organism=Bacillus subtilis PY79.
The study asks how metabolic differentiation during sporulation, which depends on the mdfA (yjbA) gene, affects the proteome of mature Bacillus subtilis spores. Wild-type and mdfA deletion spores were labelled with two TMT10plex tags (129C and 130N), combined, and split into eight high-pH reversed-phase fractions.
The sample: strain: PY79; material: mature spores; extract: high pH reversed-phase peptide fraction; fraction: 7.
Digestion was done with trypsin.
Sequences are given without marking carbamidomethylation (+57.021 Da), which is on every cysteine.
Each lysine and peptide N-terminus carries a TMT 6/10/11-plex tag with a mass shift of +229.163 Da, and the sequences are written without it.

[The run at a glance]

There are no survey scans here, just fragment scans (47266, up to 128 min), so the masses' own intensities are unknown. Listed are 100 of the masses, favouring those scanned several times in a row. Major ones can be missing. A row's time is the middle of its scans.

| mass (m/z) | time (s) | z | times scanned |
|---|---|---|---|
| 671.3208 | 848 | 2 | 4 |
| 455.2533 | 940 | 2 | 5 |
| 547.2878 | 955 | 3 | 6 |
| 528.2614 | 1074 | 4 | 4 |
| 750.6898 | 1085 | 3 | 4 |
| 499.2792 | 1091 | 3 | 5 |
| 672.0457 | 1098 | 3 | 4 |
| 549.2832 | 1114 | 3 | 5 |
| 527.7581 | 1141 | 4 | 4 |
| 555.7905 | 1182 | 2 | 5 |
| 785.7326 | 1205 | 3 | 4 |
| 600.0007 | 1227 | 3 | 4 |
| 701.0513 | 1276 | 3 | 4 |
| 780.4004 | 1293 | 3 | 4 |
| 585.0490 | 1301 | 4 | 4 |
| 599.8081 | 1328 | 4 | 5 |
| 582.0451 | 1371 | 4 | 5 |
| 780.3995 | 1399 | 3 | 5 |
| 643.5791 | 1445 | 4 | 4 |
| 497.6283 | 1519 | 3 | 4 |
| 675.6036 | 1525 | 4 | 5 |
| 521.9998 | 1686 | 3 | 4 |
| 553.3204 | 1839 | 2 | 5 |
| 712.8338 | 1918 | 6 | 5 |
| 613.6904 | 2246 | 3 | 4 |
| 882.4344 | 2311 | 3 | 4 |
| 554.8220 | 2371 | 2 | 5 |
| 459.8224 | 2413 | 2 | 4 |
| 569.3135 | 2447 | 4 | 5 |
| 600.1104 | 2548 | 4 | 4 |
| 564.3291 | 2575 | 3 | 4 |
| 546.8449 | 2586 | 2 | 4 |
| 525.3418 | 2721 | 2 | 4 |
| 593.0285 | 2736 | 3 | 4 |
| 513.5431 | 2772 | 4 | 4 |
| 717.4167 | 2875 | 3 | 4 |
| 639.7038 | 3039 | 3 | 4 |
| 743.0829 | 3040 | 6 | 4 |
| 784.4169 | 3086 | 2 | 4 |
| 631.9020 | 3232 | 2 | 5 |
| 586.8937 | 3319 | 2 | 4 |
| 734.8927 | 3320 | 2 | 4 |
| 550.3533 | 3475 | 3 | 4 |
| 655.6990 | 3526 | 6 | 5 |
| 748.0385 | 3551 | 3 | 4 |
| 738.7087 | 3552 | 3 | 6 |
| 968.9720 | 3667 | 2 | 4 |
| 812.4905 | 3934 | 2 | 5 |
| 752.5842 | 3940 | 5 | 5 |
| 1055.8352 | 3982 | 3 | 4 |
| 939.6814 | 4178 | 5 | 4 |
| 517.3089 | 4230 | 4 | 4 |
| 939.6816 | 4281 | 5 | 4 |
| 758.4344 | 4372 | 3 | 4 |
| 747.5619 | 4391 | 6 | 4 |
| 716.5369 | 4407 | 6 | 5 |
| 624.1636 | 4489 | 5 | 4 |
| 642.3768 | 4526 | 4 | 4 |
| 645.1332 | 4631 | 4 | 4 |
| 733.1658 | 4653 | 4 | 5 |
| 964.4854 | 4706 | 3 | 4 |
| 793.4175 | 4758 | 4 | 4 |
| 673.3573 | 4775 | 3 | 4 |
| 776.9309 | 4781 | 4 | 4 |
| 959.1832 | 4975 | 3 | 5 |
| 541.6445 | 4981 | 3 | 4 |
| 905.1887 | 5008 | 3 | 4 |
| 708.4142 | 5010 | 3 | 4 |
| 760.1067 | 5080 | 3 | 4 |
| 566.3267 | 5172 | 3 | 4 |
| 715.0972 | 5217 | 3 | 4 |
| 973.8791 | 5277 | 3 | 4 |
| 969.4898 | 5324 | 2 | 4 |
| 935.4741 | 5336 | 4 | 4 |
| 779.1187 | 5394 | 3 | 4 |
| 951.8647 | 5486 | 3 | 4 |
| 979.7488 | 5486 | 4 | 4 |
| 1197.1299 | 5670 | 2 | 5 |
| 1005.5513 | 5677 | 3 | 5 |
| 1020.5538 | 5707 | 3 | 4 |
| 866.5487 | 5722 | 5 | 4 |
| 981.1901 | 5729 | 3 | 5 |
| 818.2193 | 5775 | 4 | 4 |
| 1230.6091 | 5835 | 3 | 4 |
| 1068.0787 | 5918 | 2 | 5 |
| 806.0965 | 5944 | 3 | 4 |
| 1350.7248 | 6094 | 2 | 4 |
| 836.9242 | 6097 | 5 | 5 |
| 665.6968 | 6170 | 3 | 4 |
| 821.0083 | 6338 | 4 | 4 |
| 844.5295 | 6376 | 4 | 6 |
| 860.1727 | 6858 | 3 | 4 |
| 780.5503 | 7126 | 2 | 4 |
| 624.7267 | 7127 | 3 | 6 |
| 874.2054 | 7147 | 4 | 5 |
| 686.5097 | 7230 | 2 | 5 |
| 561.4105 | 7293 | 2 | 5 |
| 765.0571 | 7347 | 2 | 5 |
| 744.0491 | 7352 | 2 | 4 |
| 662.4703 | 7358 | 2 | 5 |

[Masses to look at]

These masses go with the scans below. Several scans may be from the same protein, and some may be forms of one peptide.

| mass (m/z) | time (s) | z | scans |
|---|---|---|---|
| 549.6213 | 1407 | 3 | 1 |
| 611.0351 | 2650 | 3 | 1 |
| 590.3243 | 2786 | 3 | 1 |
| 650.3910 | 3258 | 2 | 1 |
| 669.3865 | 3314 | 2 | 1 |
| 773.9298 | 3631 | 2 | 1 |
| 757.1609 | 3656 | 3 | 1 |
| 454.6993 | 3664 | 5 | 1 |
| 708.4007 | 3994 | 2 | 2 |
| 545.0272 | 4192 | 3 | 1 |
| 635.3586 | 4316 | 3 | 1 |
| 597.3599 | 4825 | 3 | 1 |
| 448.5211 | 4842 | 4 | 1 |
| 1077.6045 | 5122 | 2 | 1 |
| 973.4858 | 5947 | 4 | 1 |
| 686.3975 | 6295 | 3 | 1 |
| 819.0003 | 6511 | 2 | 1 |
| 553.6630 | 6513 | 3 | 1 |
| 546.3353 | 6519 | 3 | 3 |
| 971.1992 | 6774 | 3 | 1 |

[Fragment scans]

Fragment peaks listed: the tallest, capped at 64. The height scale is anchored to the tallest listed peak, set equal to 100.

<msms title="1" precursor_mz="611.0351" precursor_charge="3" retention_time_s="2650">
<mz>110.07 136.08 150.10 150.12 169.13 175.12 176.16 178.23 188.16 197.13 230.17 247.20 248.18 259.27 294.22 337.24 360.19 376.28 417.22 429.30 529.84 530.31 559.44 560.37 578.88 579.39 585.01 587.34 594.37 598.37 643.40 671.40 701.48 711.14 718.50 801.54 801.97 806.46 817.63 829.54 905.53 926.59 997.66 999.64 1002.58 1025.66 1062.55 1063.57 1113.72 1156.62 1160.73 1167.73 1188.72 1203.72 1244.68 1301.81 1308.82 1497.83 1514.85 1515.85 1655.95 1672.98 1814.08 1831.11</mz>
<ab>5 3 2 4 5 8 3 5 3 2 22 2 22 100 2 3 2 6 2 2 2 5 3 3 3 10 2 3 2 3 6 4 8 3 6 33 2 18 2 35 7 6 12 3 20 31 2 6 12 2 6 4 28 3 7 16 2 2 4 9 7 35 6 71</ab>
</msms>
Fragment annotation:
y1 +R 175.12
y3 +QN 417.22
y4 +I 530.31
y5 +L 643.40
y6 +Y 806.46
y7 +V 905.53
y8 +P 1002.58
y11 +GGQ 1244.68
b1(2+) +K 294.22
b3 +GG 701.48
b4 +Q 829.54
b5 +P 926.59
b6 +V 1025.66
b7 +Y 1188.72
b8 +L 1301.81
a1 559.44
a4 801.54
a6 997.66
a7 1160.73
p 1831.11
internal-PVY 360.19
immonium Y 136.08
intact tag 230.17
Likeliest peptide: KGGQPVYLIQNR (favoured, 75%)

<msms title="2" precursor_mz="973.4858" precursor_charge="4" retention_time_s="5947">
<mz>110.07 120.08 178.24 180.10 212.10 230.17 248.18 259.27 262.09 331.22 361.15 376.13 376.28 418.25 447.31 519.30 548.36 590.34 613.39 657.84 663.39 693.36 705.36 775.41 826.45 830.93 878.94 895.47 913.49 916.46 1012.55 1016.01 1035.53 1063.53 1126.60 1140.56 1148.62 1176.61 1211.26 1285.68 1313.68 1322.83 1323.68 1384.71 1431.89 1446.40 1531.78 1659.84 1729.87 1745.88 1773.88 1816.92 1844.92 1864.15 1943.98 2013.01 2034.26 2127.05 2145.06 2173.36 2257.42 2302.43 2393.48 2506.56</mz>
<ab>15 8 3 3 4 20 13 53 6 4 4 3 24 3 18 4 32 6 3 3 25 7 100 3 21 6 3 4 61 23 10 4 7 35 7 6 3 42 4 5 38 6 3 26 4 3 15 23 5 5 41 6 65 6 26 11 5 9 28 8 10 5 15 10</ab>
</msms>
Fragment annotation:
y1 +K 376.28
y2 +A 447.31
y3 +T 548.36
y4 +D 663.39
y5 +Y 826.45
y6 +S 913.49
y7 +V 1012.55
y8 +N 1126.60
b1 +T 331.22
b2 +S 418.25
b3 +T 519.30
b4 +A 590.34
b5 +D 705.36
b7 +PN 916.46
b8 +F 1063.53
b9 +L 1176.61
b10 +H 1313.68
b11 +A 1384.71
b12 +F 1531.78
b13 +Q 1659.84
b14 +N 1773.88
b15 +A 1844.92
b16 +V 1943.98
b17(2+) +S 1016.01
b18 +N 2145.06
y6-18 895.47
y10-64 1323.68
b14-17(2+) 878.94
b17-18 2013.01
b18-18 2127.05
a8 1035.53
a9 1148.62
a10 1285.68
a14 1745.88
a15 1816.92
internal-PN 212.10
internal-NM(ox) 262.09
internal-M(ox)VN 361.15
internal-NM(ox)N 376.13
immonium H 110.07
immonium F 120.08
intact tag 230.17
Likeliest peptide: TSTADPNFLHAFQNAVSNLM(ox)VNM(ox)NVSYDTAK (secure, 99%)
Protein: Uncharacterized MFS-type transporter YhcA (yhcA, P54585)

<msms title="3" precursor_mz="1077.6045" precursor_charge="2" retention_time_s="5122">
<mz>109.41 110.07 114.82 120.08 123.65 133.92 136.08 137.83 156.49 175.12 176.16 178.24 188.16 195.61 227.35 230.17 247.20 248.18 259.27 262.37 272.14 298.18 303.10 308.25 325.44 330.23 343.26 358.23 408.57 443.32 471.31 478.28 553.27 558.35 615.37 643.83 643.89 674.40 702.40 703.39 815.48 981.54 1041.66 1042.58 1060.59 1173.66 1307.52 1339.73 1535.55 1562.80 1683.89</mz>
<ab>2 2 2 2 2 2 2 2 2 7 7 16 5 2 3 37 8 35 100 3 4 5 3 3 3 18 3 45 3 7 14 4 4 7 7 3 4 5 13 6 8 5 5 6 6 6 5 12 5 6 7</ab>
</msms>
Fragment annotation:
y1 +R 175.12
y4 +YTN 553.27
y8 981.54
y12 1339.73
y16 1683.89
b1 +Q 358.23
b2 +I 471.31
b3 +S 558.35
b4 +G 615.37
b5 +S 702.40
b6 +I 815.48
b9 +GTS 1060.59
b10 +L 1173.66
y2-17 272.14
b9-18 1042.58
a1 330.23
a2 443.32
a5 674.40
immonium Y 136.08
intact tag 230.17
Likeliest peptide: QISGSIGTSLITTIYTNR (secure, 99%)
Protein: Uncharacterized MFS-type transporter YhcA (yhcA, P54585)

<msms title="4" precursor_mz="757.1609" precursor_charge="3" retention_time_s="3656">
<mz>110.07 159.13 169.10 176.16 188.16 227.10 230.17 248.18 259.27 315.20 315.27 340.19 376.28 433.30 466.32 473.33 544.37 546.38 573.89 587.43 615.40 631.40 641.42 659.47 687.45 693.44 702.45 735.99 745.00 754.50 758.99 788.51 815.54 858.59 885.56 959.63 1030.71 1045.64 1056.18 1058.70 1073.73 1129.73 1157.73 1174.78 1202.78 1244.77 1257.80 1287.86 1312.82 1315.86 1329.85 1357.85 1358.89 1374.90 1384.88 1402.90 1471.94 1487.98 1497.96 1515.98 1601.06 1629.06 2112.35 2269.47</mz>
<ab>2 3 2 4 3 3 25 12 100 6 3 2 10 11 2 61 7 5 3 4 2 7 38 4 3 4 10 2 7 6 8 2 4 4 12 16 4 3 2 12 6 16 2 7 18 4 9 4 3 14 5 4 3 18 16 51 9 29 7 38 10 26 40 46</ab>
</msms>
Fragment annotation:
y1 +K 376.28
y2 +P 473.33
y3 +A 544.37
y4 +P 641.42
y5 +L 754.50
b1 +K 587.43
b3 +KE 1073.73
b4 +E 1202.78
b5 +L 1315.86
b6 +S 1402.90
b7 +L 1515.98
b8 +L 1629.06
b6-18 1384.88
b7-18 1497.96
a4 1174.78
a5 1287.86
a6 1374.90
a7 1487.98
a8 1601.06
p 2269.47
intact tag 230.17
Likeliest peptide: KKEELSLLPAPK (secure, 99%)
Protein: Uncharacterized MFS-type transporter YhcA (yhcA, P54585)
Probably co-isolated: KLSATVAQQPELIGK, charge 3, m/z 757.47; its peaks: y2 433.30, y3 546.38, y4 659.47, y5 788.51, b4 858.59, y6 885.56, b5 959.63, b6 1058.70, b7 1129.73, b8 1257.80

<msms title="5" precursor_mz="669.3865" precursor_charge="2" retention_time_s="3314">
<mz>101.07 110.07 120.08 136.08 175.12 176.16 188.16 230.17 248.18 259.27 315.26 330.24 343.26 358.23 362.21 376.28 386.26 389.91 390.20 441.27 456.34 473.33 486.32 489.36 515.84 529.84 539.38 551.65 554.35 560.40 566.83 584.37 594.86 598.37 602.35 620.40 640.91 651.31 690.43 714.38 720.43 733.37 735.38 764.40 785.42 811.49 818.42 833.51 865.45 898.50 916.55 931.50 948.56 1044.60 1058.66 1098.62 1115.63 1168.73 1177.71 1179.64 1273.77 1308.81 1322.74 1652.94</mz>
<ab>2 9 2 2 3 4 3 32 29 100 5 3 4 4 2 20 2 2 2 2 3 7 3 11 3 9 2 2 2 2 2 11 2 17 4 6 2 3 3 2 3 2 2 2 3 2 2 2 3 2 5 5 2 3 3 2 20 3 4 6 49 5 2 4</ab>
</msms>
Fragment annotation:
y1 +K 376.28
y2 +I 489.36
y3 +A 560.40
y4 +C 720.43
y5 +L 833.51
b1 +Q 358.23
y6-64 916.55
b2-64 441.27
b3-64 554.35
b4-64 714.38
b5-64 785.42
b6-64 898.50
a1 330.24
immonium Q 101.07
intact tag 230.17
Likeliest peptide: QM(ox)LCAIK (probable, 85%)
Protein: Spore coat protein F-like protein YhcQ (yhcQ, P54601)

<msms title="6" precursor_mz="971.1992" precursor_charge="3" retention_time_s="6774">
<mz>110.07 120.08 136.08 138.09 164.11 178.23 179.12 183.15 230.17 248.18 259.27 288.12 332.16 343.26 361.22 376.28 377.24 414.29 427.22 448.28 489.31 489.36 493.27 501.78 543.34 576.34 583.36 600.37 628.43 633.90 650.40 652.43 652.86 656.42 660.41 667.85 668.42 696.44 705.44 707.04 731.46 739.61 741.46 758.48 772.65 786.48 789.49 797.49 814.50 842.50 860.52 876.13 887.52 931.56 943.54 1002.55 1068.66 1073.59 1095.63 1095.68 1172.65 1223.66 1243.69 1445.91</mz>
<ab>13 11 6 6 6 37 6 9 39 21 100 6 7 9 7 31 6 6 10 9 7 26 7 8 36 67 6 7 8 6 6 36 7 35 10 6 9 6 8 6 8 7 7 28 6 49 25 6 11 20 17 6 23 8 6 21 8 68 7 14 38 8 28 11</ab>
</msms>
Fragment annotation:
y1 +K 376.28
y2 +I 489.36
y3 +Y 652.43
y4 +H 789.49
y5 +A 860.52
y6 +A 931.56
y8 +EY 1223.66
b1 +F 377.24
b2 +A 448.28
b3 +Q 576.34
b5 +PI 786.48
b6 +T 887.52
b7 +D 1002.55
b8 +A 1073.59
b9 +V 1172.65
b10 +A 1243.69
a5 758.48
internal-TDA 288.12
internal-ALM(ox) 332.16
internal-PITD 427.22
immonium H 110.07
immonium F 120.08
immonium Y 136.08
intact tag 230.17
Likeliest peptide: FAQPITDAVALM(ox)AIEYAAHYIK as its M+1 isotope (secure, 99%)
Protein: Choline dehydrogenase (gbsB, P71017)

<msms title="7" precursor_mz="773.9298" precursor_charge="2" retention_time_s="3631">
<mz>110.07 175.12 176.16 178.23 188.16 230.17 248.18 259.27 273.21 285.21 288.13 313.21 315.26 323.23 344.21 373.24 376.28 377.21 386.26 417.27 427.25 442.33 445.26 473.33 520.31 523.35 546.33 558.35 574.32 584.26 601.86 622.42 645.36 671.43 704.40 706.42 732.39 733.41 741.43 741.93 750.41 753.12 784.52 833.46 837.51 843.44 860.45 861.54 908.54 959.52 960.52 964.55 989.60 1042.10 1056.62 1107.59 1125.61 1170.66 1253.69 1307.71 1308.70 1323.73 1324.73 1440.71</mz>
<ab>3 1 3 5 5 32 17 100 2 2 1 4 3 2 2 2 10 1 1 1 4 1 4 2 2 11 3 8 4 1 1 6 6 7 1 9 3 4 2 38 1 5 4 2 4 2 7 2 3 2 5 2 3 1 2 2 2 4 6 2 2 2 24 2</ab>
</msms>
Fragment annotation:
y1 +K 376.28
y2 +F 523.35
y3 +V 622.42
y5 +SQ 837.51
y6 +A 908.54
b1 +M(ox) 377.21
b2-64 427.25
b3-64 574.32
b5-64 732.39
b6-64 860.45
b7-64 959.52
p-64(2+) 741.43
intact tag 230.17
p-64(2+) 13C 741.93
Likeliest peptide: M(ox)NFASQVFK as its M+1 isotope (probable, 85%)
Protein: Beta-hexosaminidase (nagZ, P40406)

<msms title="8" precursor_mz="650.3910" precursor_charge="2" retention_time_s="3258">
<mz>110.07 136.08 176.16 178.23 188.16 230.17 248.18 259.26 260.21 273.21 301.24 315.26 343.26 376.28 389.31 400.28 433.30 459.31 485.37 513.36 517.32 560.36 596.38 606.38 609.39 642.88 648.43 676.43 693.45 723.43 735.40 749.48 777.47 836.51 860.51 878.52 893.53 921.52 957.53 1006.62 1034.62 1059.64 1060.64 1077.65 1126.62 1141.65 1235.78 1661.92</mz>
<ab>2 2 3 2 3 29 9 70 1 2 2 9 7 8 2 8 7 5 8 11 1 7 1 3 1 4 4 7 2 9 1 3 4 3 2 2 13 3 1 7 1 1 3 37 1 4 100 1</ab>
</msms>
Fragment annotation:
y1 +K 376.28
y6 957.53
b1 +L 343.26
b2 +G 400.28
b3 +L 513.36
b4 +Y 676.43
b5 +T 777.47
y2-64 459.31
y3-64 560.36
y4-64 723.43
y5-64 836.51
y6-64 893.53
b6-64 860.51
a1 315.26
a3 485.37
a4 648.43
a5 749.48
immonium Y 136.08
intact tag 230.17
Likeliest peptide: LGLYTM(ox)K (secure, 99%)
Protein: Beta-hexosaminidase (nagZ, P40406)

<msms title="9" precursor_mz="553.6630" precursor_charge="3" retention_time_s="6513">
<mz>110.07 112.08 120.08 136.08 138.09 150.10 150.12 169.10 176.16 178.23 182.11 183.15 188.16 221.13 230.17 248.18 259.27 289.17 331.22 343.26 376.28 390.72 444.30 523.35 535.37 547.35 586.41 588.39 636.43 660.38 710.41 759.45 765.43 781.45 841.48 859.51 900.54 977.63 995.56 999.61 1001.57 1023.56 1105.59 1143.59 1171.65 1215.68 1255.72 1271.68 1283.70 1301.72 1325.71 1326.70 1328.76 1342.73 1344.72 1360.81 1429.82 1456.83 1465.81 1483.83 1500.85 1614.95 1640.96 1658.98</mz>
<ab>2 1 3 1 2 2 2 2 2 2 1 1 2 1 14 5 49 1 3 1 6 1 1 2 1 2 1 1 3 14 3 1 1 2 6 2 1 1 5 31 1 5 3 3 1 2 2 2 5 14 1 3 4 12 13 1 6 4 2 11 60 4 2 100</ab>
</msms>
Fragment annotation:
y1 +K 376.28
y2 +F 523.35
y3 +L 636.43
y5 +IE(na) 900.54
y6 +V 999.61
y8 +TD 1215.68
y9 +I 1328.76
b1 +T 331.22
b2 +I 444.30
b4 +TD 660.38
b5 +V 759.45
b7 +IE(na) 1023.56
b9 +LF 1283.70
a7 995.56
a9 1255.72
p 1658.98
immonium F 120.08
intact tag 230.17
Likeliest peptide: TITDVIELFK + a sodium ion in place of a proton (+21.982 Da) (site open) (probable, 90%)
Protein: Methylthioribose kinase (mtnK, O31663)

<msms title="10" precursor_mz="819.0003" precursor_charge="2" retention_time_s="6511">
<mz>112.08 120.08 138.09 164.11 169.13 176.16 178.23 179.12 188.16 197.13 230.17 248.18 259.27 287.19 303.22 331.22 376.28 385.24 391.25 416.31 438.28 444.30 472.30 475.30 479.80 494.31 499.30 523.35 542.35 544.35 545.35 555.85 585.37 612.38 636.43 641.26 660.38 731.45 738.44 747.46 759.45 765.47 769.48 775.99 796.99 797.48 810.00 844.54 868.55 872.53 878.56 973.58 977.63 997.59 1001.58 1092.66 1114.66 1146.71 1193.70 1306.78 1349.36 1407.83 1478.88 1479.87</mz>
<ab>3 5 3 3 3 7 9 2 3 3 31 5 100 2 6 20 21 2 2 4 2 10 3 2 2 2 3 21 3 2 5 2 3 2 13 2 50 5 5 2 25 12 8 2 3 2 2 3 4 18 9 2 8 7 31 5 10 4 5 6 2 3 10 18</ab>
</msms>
Against scan 9, this peptide measures about 21.98 Da lighter. Shared peaks include that scan's b1, b2, b4, b5, y1, y2 and y3. Shifted by that mass: that scan's b7 to 1001.58, y5 to 878.56, y6 to 977.63, y8 to 1193.70, y9 to 1306.78.
Fragment annotation:
y1 +K 376.28
y2 +F 523.35
y3 +L 636.43
y4 +E 765.47
y5 +I 878.56
y6 +V 977.63
y7 +D 1092.66
y8 +T 1193.70
y9 +I 1306.78
b1 +T 331.22
b2 +I 444.30
b3 +T 545.35
b4 +D 660.38
b5 +V 759.45
b6 +I 872.53
b7 +E 1001.58
b8 +L 1114.66
y4-18 747.46
a1 303.22
a2 416.31
a5 731.45
a6 844.54
a7 973.58
p-18(2+) 810.00
immonium F 120.08
intact tag 230.17
Likeliest peptide: TITDVIELFK (secure, 99%)
Protein: Methylthioribose kinase (mtnK, O31663)

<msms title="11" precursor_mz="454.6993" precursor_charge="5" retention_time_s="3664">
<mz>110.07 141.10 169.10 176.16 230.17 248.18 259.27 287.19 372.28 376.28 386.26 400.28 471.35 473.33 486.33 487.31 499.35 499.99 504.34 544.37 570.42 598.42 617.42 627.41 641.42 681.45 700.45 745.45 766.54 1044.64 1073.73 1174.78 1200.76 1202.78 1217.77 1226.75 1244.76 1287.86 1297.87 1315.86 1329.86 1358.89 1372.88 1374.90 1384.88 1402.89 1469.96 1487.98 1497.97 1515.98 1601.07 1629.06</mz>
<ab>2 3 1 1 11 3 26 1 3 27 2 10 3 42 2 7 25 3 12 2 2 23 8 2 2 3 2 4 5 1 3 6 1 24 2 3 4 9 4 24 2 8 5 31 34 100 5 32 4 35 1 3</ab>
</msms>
Same neutral mass as scan 4, in a different charge state and at about the same time. The peaks in common include that scan's b5, b6, b7, b8, y1, y2, y3 and y4.
Fragment annotation:
y1 +K 376.28
y2 +P 473.33
y3 +A 544.37
y4 +P 641.42
b3 +KKE 1073.73
b4 +E 1202.78
b5 +L 1315.86
b6 +S 1402.89
b7 +L 1515.98
b8 +L 1629.06
b6-18 1384.88
b7-18 1497.97
a4 1174.78
a5 1287.86
a6 1374.90
a7 1487.98
a8 1601.07
internal-PA-28 141.10
internal-PA 169.10
internal-KE 487.31
intact tag 230.17
Likeliest peptide: KKEELSLLPAPK (secure, 99%)
Protein: Uncharacterized MFS-type transporter YhcA (yhcA, P54585)
Probably co-isolated: GIVVM(ox)LQK, charge 3, m/z 454.62; its peaks: b2 400.28, b3 499.35, y2 504.34, b4 598.42, y3 617.42, b5 745.45

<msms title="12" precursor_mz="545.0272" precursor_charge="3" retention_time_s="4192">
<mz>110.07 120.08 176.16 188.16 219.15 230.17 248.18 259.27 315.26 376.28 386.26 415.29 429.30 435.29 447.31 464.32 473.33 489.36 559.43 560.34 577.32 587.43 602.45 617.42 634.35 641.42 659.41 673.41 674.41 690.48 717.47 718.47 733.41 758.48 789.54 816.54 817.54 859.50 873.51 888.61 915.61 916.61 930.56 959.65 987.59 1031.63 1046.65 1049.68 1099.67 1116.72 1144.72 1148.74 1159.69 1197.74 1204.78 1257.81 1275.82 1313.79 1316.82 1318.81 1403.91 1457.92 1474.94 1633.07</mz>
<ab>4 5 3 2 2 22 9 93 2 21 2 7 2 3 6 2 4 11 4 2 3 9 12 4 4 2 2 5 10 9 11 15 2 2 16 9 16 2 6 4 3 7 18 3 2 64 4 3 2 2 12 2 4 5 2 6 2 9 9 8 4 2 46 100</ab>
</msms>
Fragment annotation:
y1 +K 376.28
y2 +L 489.36
y3 +I 602.45
y4 +D 717.47
y5 +V 816.54
y6 +V 915.61
y7 +M 1046.65
b1 +K 587.43
b2 +M 718.47
b3 +V 817.54
b4 +V 916.61
b5 +D 1031.63
b6 +I 1144.72
b7 +L 1257.81
a1 559.43
a2 690.48
a3 789.54
a4 888.61
a6 1116.72
p 1633.07
intact tag 230.17
Likeliest peptide: KMVVDILK (secure, 99%)
Protein: Spore germination protein GerD (gerD, P16450)

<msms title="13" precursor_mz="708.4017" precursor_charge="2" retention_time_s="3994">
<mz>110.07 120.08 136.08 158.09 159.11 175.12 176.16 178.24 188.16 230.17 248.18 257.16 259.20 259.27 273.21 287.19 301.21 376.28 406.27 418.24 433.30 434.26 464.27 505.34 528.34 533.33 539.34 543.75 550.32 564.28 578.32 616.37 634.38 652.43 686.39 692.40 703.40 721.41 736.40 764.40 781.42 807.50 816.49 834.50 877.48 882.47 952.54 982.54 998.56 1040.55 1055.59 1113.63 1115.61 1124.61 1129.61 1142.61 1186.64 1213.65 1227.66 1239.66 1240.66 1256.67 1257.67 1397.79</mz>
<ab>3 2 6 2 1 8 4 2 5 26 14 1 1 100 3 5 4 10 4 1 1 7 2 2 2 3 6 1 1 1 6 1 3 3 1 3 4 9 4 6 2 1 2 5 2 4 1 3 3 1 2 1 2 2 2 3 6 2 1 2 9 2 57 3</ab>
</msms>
Fragment annotation:
y1 +R 175.12
y4 +GSV 418.24
y7 +SLY 781.42
y8 +T 882.47
b1 +G 287.19
b2 +F 434.26
b3 +V 533.33
b4 +T 634.38
b5 +S 721.41
b6 +L 834.50
y1-17 158.09
y2-17 257.16
y5-17 564.28
y7-17 764.40
b4-18 616.37
b5-18 703.40
b6-18 816.49
a1 259.20
a2 406.27
a3 505.34
immonium F 120.08
immonium Y 136.08
intact tag 230.17
Likeliest peptide: GFVTSLYGSVR as its M+1 isotope (probable, 90%)
Protein: Uncharacterized MFS-type transporter YitG (yitG, Q796Q1)

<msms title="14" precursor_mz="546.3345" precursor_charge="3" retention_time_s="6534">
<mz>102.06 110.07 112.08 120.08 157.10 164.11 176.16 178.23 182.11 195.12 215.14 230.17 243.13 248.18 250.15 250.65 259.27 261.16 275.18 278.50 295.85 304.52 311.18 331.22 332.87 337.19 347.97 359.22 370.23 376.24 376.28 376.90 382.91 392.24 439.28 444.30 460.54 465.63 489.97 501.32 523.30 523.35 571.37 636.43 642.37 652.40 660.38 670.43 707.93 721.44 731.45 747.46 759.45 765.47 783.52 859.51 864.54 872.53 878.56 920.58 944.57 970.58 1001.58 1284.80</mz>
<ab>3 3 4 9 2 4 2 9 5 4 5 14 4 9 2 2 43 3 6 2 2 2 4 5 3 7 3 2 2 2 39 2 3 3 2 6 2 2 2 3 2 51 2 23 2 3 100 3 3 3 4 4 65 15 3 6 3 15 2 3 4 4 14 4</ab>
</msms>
The same neutral mass as scan 10, at another charge and at about the same time. Recurring here: that scan's b5, b6, b7, y1, y2, y3, y4 and y5.
Fragment annotation:
y1 +K 376.28
y2 +F 523.35
y3 +L 636.43
y4 +E 765.47
y5 +I 878.56
b1 +T 331.22
b2 +I 444.30
b4 +TD 660.38
b5 +V 759.45
b6 +I 872.53
b7 +E 1001.58
y4-18 747.46
b4-18 642.37
a5 731.45
internal-IT 215.14
internal-IE 243.13
immonium E 102.06
immonium F 120.08
intact tag 230.17
Likeliest peptide: TITDVIELFK (secure, 99%)
Protein: Methylthioribose kinase (mtnK, O31663)

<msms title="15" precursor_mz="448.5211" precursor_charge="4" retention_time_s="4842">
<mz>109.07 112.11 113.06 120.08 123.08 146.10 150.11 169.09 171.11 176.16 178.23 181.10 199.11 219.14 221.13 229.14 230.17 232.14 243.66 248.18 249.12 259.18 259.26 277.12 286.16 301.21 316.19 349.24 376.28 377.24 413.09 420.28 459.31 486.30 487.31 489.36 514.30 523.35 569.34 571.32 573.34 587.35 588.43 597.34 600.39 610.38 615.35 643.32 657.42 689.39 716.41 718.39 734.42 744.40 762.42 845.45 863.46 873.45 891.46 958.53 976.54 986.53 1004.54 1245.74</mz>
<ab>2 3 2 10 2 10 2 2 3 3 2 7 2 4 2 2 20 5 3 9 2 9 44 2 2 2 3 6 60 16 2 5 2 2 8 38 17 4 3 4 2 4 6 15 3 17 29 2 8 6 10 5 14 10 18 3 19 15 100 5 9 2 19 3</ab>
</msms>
Fragment annotation:
y1 +K 376.28
y2 +I 489.36
y3 +V 588.43
b1 +F 377.24
b2 +H 514.30
b3 +T 615.35
b4 +F 762.42
b5 +E 891.46
b6 +I 1004.54
b3-18 597.34
b4-18 744.40
b5-18 873.45
b6-18 986.53
a1 349.24
a2 486.30
a3 587.35
a4 734.42
a5 863.46
a6 976.54
internal-PT-28 171.11
internal-PT-18 181.10
internal-PT 199.11
internal-TF-28 221.13
internal-TF 249.12
internal-FE 277.12
immonium F 120.08
intact tag 230.17
Likeliest peptide: FHTFEIPTVIK as its M+1 isotope (secure, 99%)
Protein: Choline dehydrogenase (gbsB, P71017)

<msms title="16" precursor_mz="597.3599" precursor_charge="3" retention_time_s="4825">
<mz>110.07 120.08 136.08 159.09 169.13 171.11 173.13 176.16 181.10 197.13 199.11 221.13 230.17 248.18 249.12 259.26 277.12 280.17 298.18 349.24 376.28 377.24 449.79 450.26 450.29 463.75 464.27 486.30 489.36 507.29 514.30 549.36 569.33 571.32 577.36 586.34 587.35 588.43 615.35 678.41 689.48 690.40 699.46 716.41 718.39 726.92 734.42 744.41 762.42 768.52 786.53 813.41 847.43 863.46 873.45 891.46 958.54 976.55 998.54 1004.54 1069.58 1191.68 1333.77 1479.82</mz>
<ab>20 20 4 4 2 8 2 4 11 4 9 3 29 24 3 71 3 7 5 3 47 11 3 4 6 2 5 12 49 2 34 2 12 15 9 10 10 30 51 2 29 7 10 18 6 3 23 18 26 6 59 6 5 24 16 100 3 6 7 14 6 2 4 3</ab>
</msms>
Fragment annotation:
y1 +K 376.28
y2 +I 489.36
y3 +V 588.43
y4 +T 689.48
y5 +P 786.53
b1 +F 377.24
b2 +H 514.30
b3 +T 615.35
b4 +F 762.42
b5 +E 891.46
b6 +I 1004.54
y5-18 768.52
b4-18 744.41
b5-18 873.45
a1 349.24
a2 486.30
a3 587.35
a4 734.42
a5 863.46
a6 976.55
internal-PT-28 171.11
internal-PT-18 181.10
internal-PT 199.11
internal-TF-28 221.13
internal-TF 249.12
internal-FE 277.12
internal-PTV-18 280.17
internal-PTV 298.18
immonium H 110.07
immonium F 120.08
intact tag 230.17
Likeliest peptide: FHTFEIPTVIK (secure, 99%)
Protein: Choline dehydrogenase (gbsB, P71017)

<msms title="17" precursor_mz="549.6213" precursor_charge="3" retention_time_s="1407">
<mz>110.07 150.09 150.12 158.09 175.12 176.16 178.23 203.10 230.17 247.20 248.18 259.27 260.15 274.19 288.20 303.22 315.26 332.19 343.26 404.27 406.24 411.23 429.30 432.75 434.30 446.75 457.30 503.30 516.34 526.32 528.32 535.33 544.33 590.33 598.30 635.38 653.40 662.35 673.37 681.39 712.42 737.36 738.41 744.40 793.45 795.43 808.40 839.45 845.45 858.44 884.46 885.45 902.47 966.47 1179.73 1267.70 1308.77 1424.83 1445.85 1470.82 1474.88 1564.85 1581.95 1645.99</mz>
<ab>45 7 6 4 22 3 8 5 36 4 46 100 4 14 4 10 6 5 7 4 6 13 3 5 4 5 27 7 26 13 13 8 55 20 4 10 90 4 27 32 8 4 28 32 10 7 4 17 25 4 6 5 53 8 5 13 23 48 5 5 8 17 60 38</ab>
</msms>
Fragment annotation:
y1 +R 175.12
y2 +L 288.20
y4 +NT 503.30
y5 +S 590.33
y6 +M(ox) 737.36
y7 +A 808.40
y9 +GT 966.47
b1 +L 343.26
b2 +N 457.30
b3 +S 544.33
b4 +H 681.39
b5 +G 738.41
b6 +T 839.45
y1-17 158.09
y6-64 673.37
y7-64 744.40
y8-64 845.45
y9-64 902.47
b3-18 526.32
b4-18(2+) 332.19
b6-18(2+) 411.23
b7-18(2+) 446.75
a1 315.26
a2 429.30
a3 516.34
a4 653.40
immonium H 110.07
intact tag 230.17
Likeliest peptide: LNSHGTAM(ox)SNTLR (secure, 99%)
Protein: Uncharacterized MFS-type transporter YhcA (yhcA, P54585)

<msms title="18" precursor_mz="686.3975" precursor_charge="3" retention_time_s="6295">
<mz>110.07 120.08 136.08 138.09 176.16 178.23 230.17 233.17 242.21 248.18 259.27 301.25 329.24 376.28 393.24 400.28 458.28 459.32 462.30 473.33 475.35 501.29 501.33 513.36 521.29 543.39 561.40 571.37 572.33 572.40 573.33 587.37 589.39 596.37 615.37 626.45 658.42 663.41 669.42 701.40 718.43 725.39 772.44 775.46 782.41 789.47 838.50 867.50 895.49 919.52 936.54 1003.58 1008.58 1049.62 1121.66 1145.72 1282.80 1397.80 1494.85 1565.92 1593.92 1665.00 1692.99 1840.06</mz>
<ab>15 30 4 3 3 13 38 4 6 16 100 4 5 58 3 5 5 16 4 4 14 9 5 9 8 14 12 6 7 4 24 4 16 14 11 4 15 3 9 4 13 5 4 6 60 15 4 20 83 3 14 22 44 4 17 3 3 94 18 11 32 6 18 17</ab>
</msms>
Fragment annotation:
y1 +K 376.28
y2 +V 475.35
y3 +N 589.39
y4 +E 718.43
y5 +A 789.47
y6 +F 936.54
y7 +L 1049.62
b1 +Y 393.24
b2 +Q 521.29
b4 +FG 725.39
b5 +G 782.41
b6 +I 895.49
b7 +I 1008.58
b8 +L 1121.66
y4-17 701.40
y5-17 772.44
y6-17 919.52
a6 867.50
immonium F 120.08
immonium Y 136.08
intact tag 230.17
Likeliest peptide: YQFGGIILFAENVK (secure, 99%)
Protein: Beta-hexosaminidase (nagZ, P40406)

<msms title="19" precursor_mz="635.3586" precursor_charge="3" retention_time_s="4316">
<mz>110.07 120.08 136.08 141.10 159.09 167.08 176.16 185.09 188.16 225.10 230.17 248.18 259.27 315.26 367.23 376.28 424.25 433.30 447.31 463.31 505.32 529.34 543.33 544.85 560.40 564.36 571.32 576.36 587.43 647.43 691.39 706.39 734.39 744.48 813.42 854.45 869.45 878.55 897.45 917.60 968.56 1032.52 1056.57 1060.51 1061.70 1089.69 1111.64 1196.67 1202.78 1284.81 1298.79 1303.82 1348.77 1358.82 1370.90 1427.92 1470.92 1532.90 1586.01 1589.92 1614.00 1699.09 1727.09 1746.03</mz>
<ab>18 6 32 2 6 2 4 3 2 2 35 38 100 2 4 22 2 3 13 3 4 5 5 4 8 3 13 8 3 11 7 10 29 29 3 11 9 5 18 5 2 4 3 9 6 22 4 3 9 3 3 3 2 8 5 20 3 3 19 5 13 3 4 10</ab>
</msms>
Fragment annotation:
y1 +K 376.28
y2 +A 447.31
y3 +L 560.40
y4 +S 647.43
y5 +P 744.48
b1 +H 367.23
b2 +G 424.25
b3 +F 571.32
b4 +Y 734.39
b5 +Y 897.45
b6 +Y 1060.51
a3 543.33
a4 706.39
a5 869.45
a6 1032.52
immonium H 110.07
immonium F 120.08
immonium Y 136.08
intact tag 230.17
Likeliest peptide: HGFYYYVPSLAK as its M+1 isotope (secure, 99%)
Protein: Putative hydrolase YtaP (ytaP, O34973)

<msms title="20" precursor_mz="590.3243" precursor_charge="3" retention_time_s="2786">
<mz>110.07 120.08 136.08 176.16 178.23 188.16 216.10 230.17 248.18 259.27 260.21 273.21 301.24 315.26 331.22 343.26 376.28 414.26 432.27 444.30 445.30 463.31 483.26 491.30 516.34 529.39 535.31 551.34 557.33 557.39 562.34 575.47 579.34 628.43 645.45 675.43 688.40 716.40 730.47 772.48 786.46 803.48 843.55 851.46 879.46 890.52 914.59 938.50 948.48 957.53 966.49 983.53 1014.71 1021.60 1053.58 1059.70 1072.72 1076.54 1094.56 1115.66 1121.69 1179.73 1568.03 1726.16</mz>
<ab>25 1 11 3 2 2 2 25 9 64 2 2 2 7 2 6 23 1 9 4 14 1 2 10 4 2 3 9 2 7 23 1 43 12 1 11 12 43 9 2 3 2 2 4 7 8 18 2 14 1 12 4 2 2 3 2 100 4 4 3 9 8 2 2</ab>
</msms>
Fragment annotation:
y1 +K 376.28
y2 +D 491.30
y3 +A 562.34
y4 +I 675.43
y5 +Q 803.48
y6 +S 890.52
y7 +Y 1053.58
b1 +T 331.22
b2 +T 432.27
b3 +F 579.34
b4 +H 716.40
b5 +Y 879.46
b6 +S 966.49
y5-17 786.46
b2-18 414.26
b6-18 948.48
b7-18 1076.54
a3 551.34
a4 688.40
a5 851.46
a6 938.50
internal-SQ 216.10
immonium H 110.07
immonium F 120.08
immonium Y 136.08
intact tag 230.17
Likeliest peptide: TTFHYSQIADK (secure, 99%)
Protein: Uncharacterized MFS-type transporter YhcA (yhcA, P54585)

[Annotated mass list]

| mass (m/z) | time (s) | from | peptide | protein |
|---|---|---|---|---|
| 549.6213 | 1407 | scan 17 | LNSHGTAM(ox)SNTLR | yhcA |
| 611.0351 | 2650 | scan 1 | KGGQPVYLIQNR (uncertain) | - |
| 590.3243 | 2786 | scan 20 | TTFHYSQIADK | yhcA |
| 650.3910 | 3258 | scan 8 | LGLYTM(ox)K | nagZ |
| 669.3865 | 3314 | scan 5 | QM(ox)LCAIK | yhcQ |
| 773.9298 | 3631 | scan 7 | M(ox)NFASQVFK as its M+1 isotope | nagZ |
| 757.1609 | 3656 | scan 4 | KKEELSLLPAPK | yhcA |
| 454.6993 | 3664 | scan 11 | KKEELSLLPAPK | yhcA |
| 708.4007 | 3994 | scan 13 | GFVTSLYGSVR as its M+1 isotope | yitG |
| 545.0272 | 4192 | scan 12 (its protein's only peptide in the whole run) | KMVVDILK | gerD (rests on one peptide) |
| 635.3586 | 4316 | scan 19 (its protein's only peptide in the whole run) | HGFYYYVPSLAK as its M+1 isotope | ytaP (rests on one peptide) |
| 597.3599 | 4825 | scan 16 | FHTFEIPTVIK | gbsB |
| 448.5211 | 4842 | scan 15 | FHTFEIPTVIK as its M+1 isotope | gbsB |
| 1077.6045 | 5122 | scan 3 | QISGSIGTSLITTIYTNR | yhcA |
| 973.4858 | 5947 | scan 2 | TSTADPNFLHAFQNAVSNLM(ox)VNM(ox)NVSYDTAK | yhcA |
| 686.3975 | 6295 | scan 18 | YQFGGIILFAENVK | nagZ |
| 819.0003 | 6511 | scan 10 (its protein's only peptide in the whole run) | TITDVIELFK | mtnK (rests on one peptide) |
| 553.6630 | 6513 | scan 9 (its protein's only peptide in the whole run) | TITDVIELFK + a sodium ion in place of a proton (+21.982 Da) (site open) | mtnK (rests on one peptide) |
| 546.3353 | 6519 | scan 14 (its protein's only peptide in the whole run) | TITDVIELFK | mtnK (rests on one peptide) |
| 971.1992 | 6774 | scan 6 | FAQPITDAVALM(ox)AIEYAAHYIK as its M+1 isotope | gbsB |

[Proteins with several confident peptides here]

- Scans 2, 3, 4, 11, 17 and 20: 5 peptides of Uncharacterized MFS-type transporter YhcA (yhcA, P54585). These scans cover residues 391-463 and 516-527 of its 532 residues.
- Scans 6, 15 and 16: 2 peptides of Choline dehydrogenase (gbsB, P71017). These scans cover residues 13-23 and 220-241 of its 402 residues.
- Scans 7, 8 and 18: 3 peptides of Beta-hexosaminidase (nagZ, P40406). These scans cover residues 84-97, 203-209 and 489-497 of its 642 residues.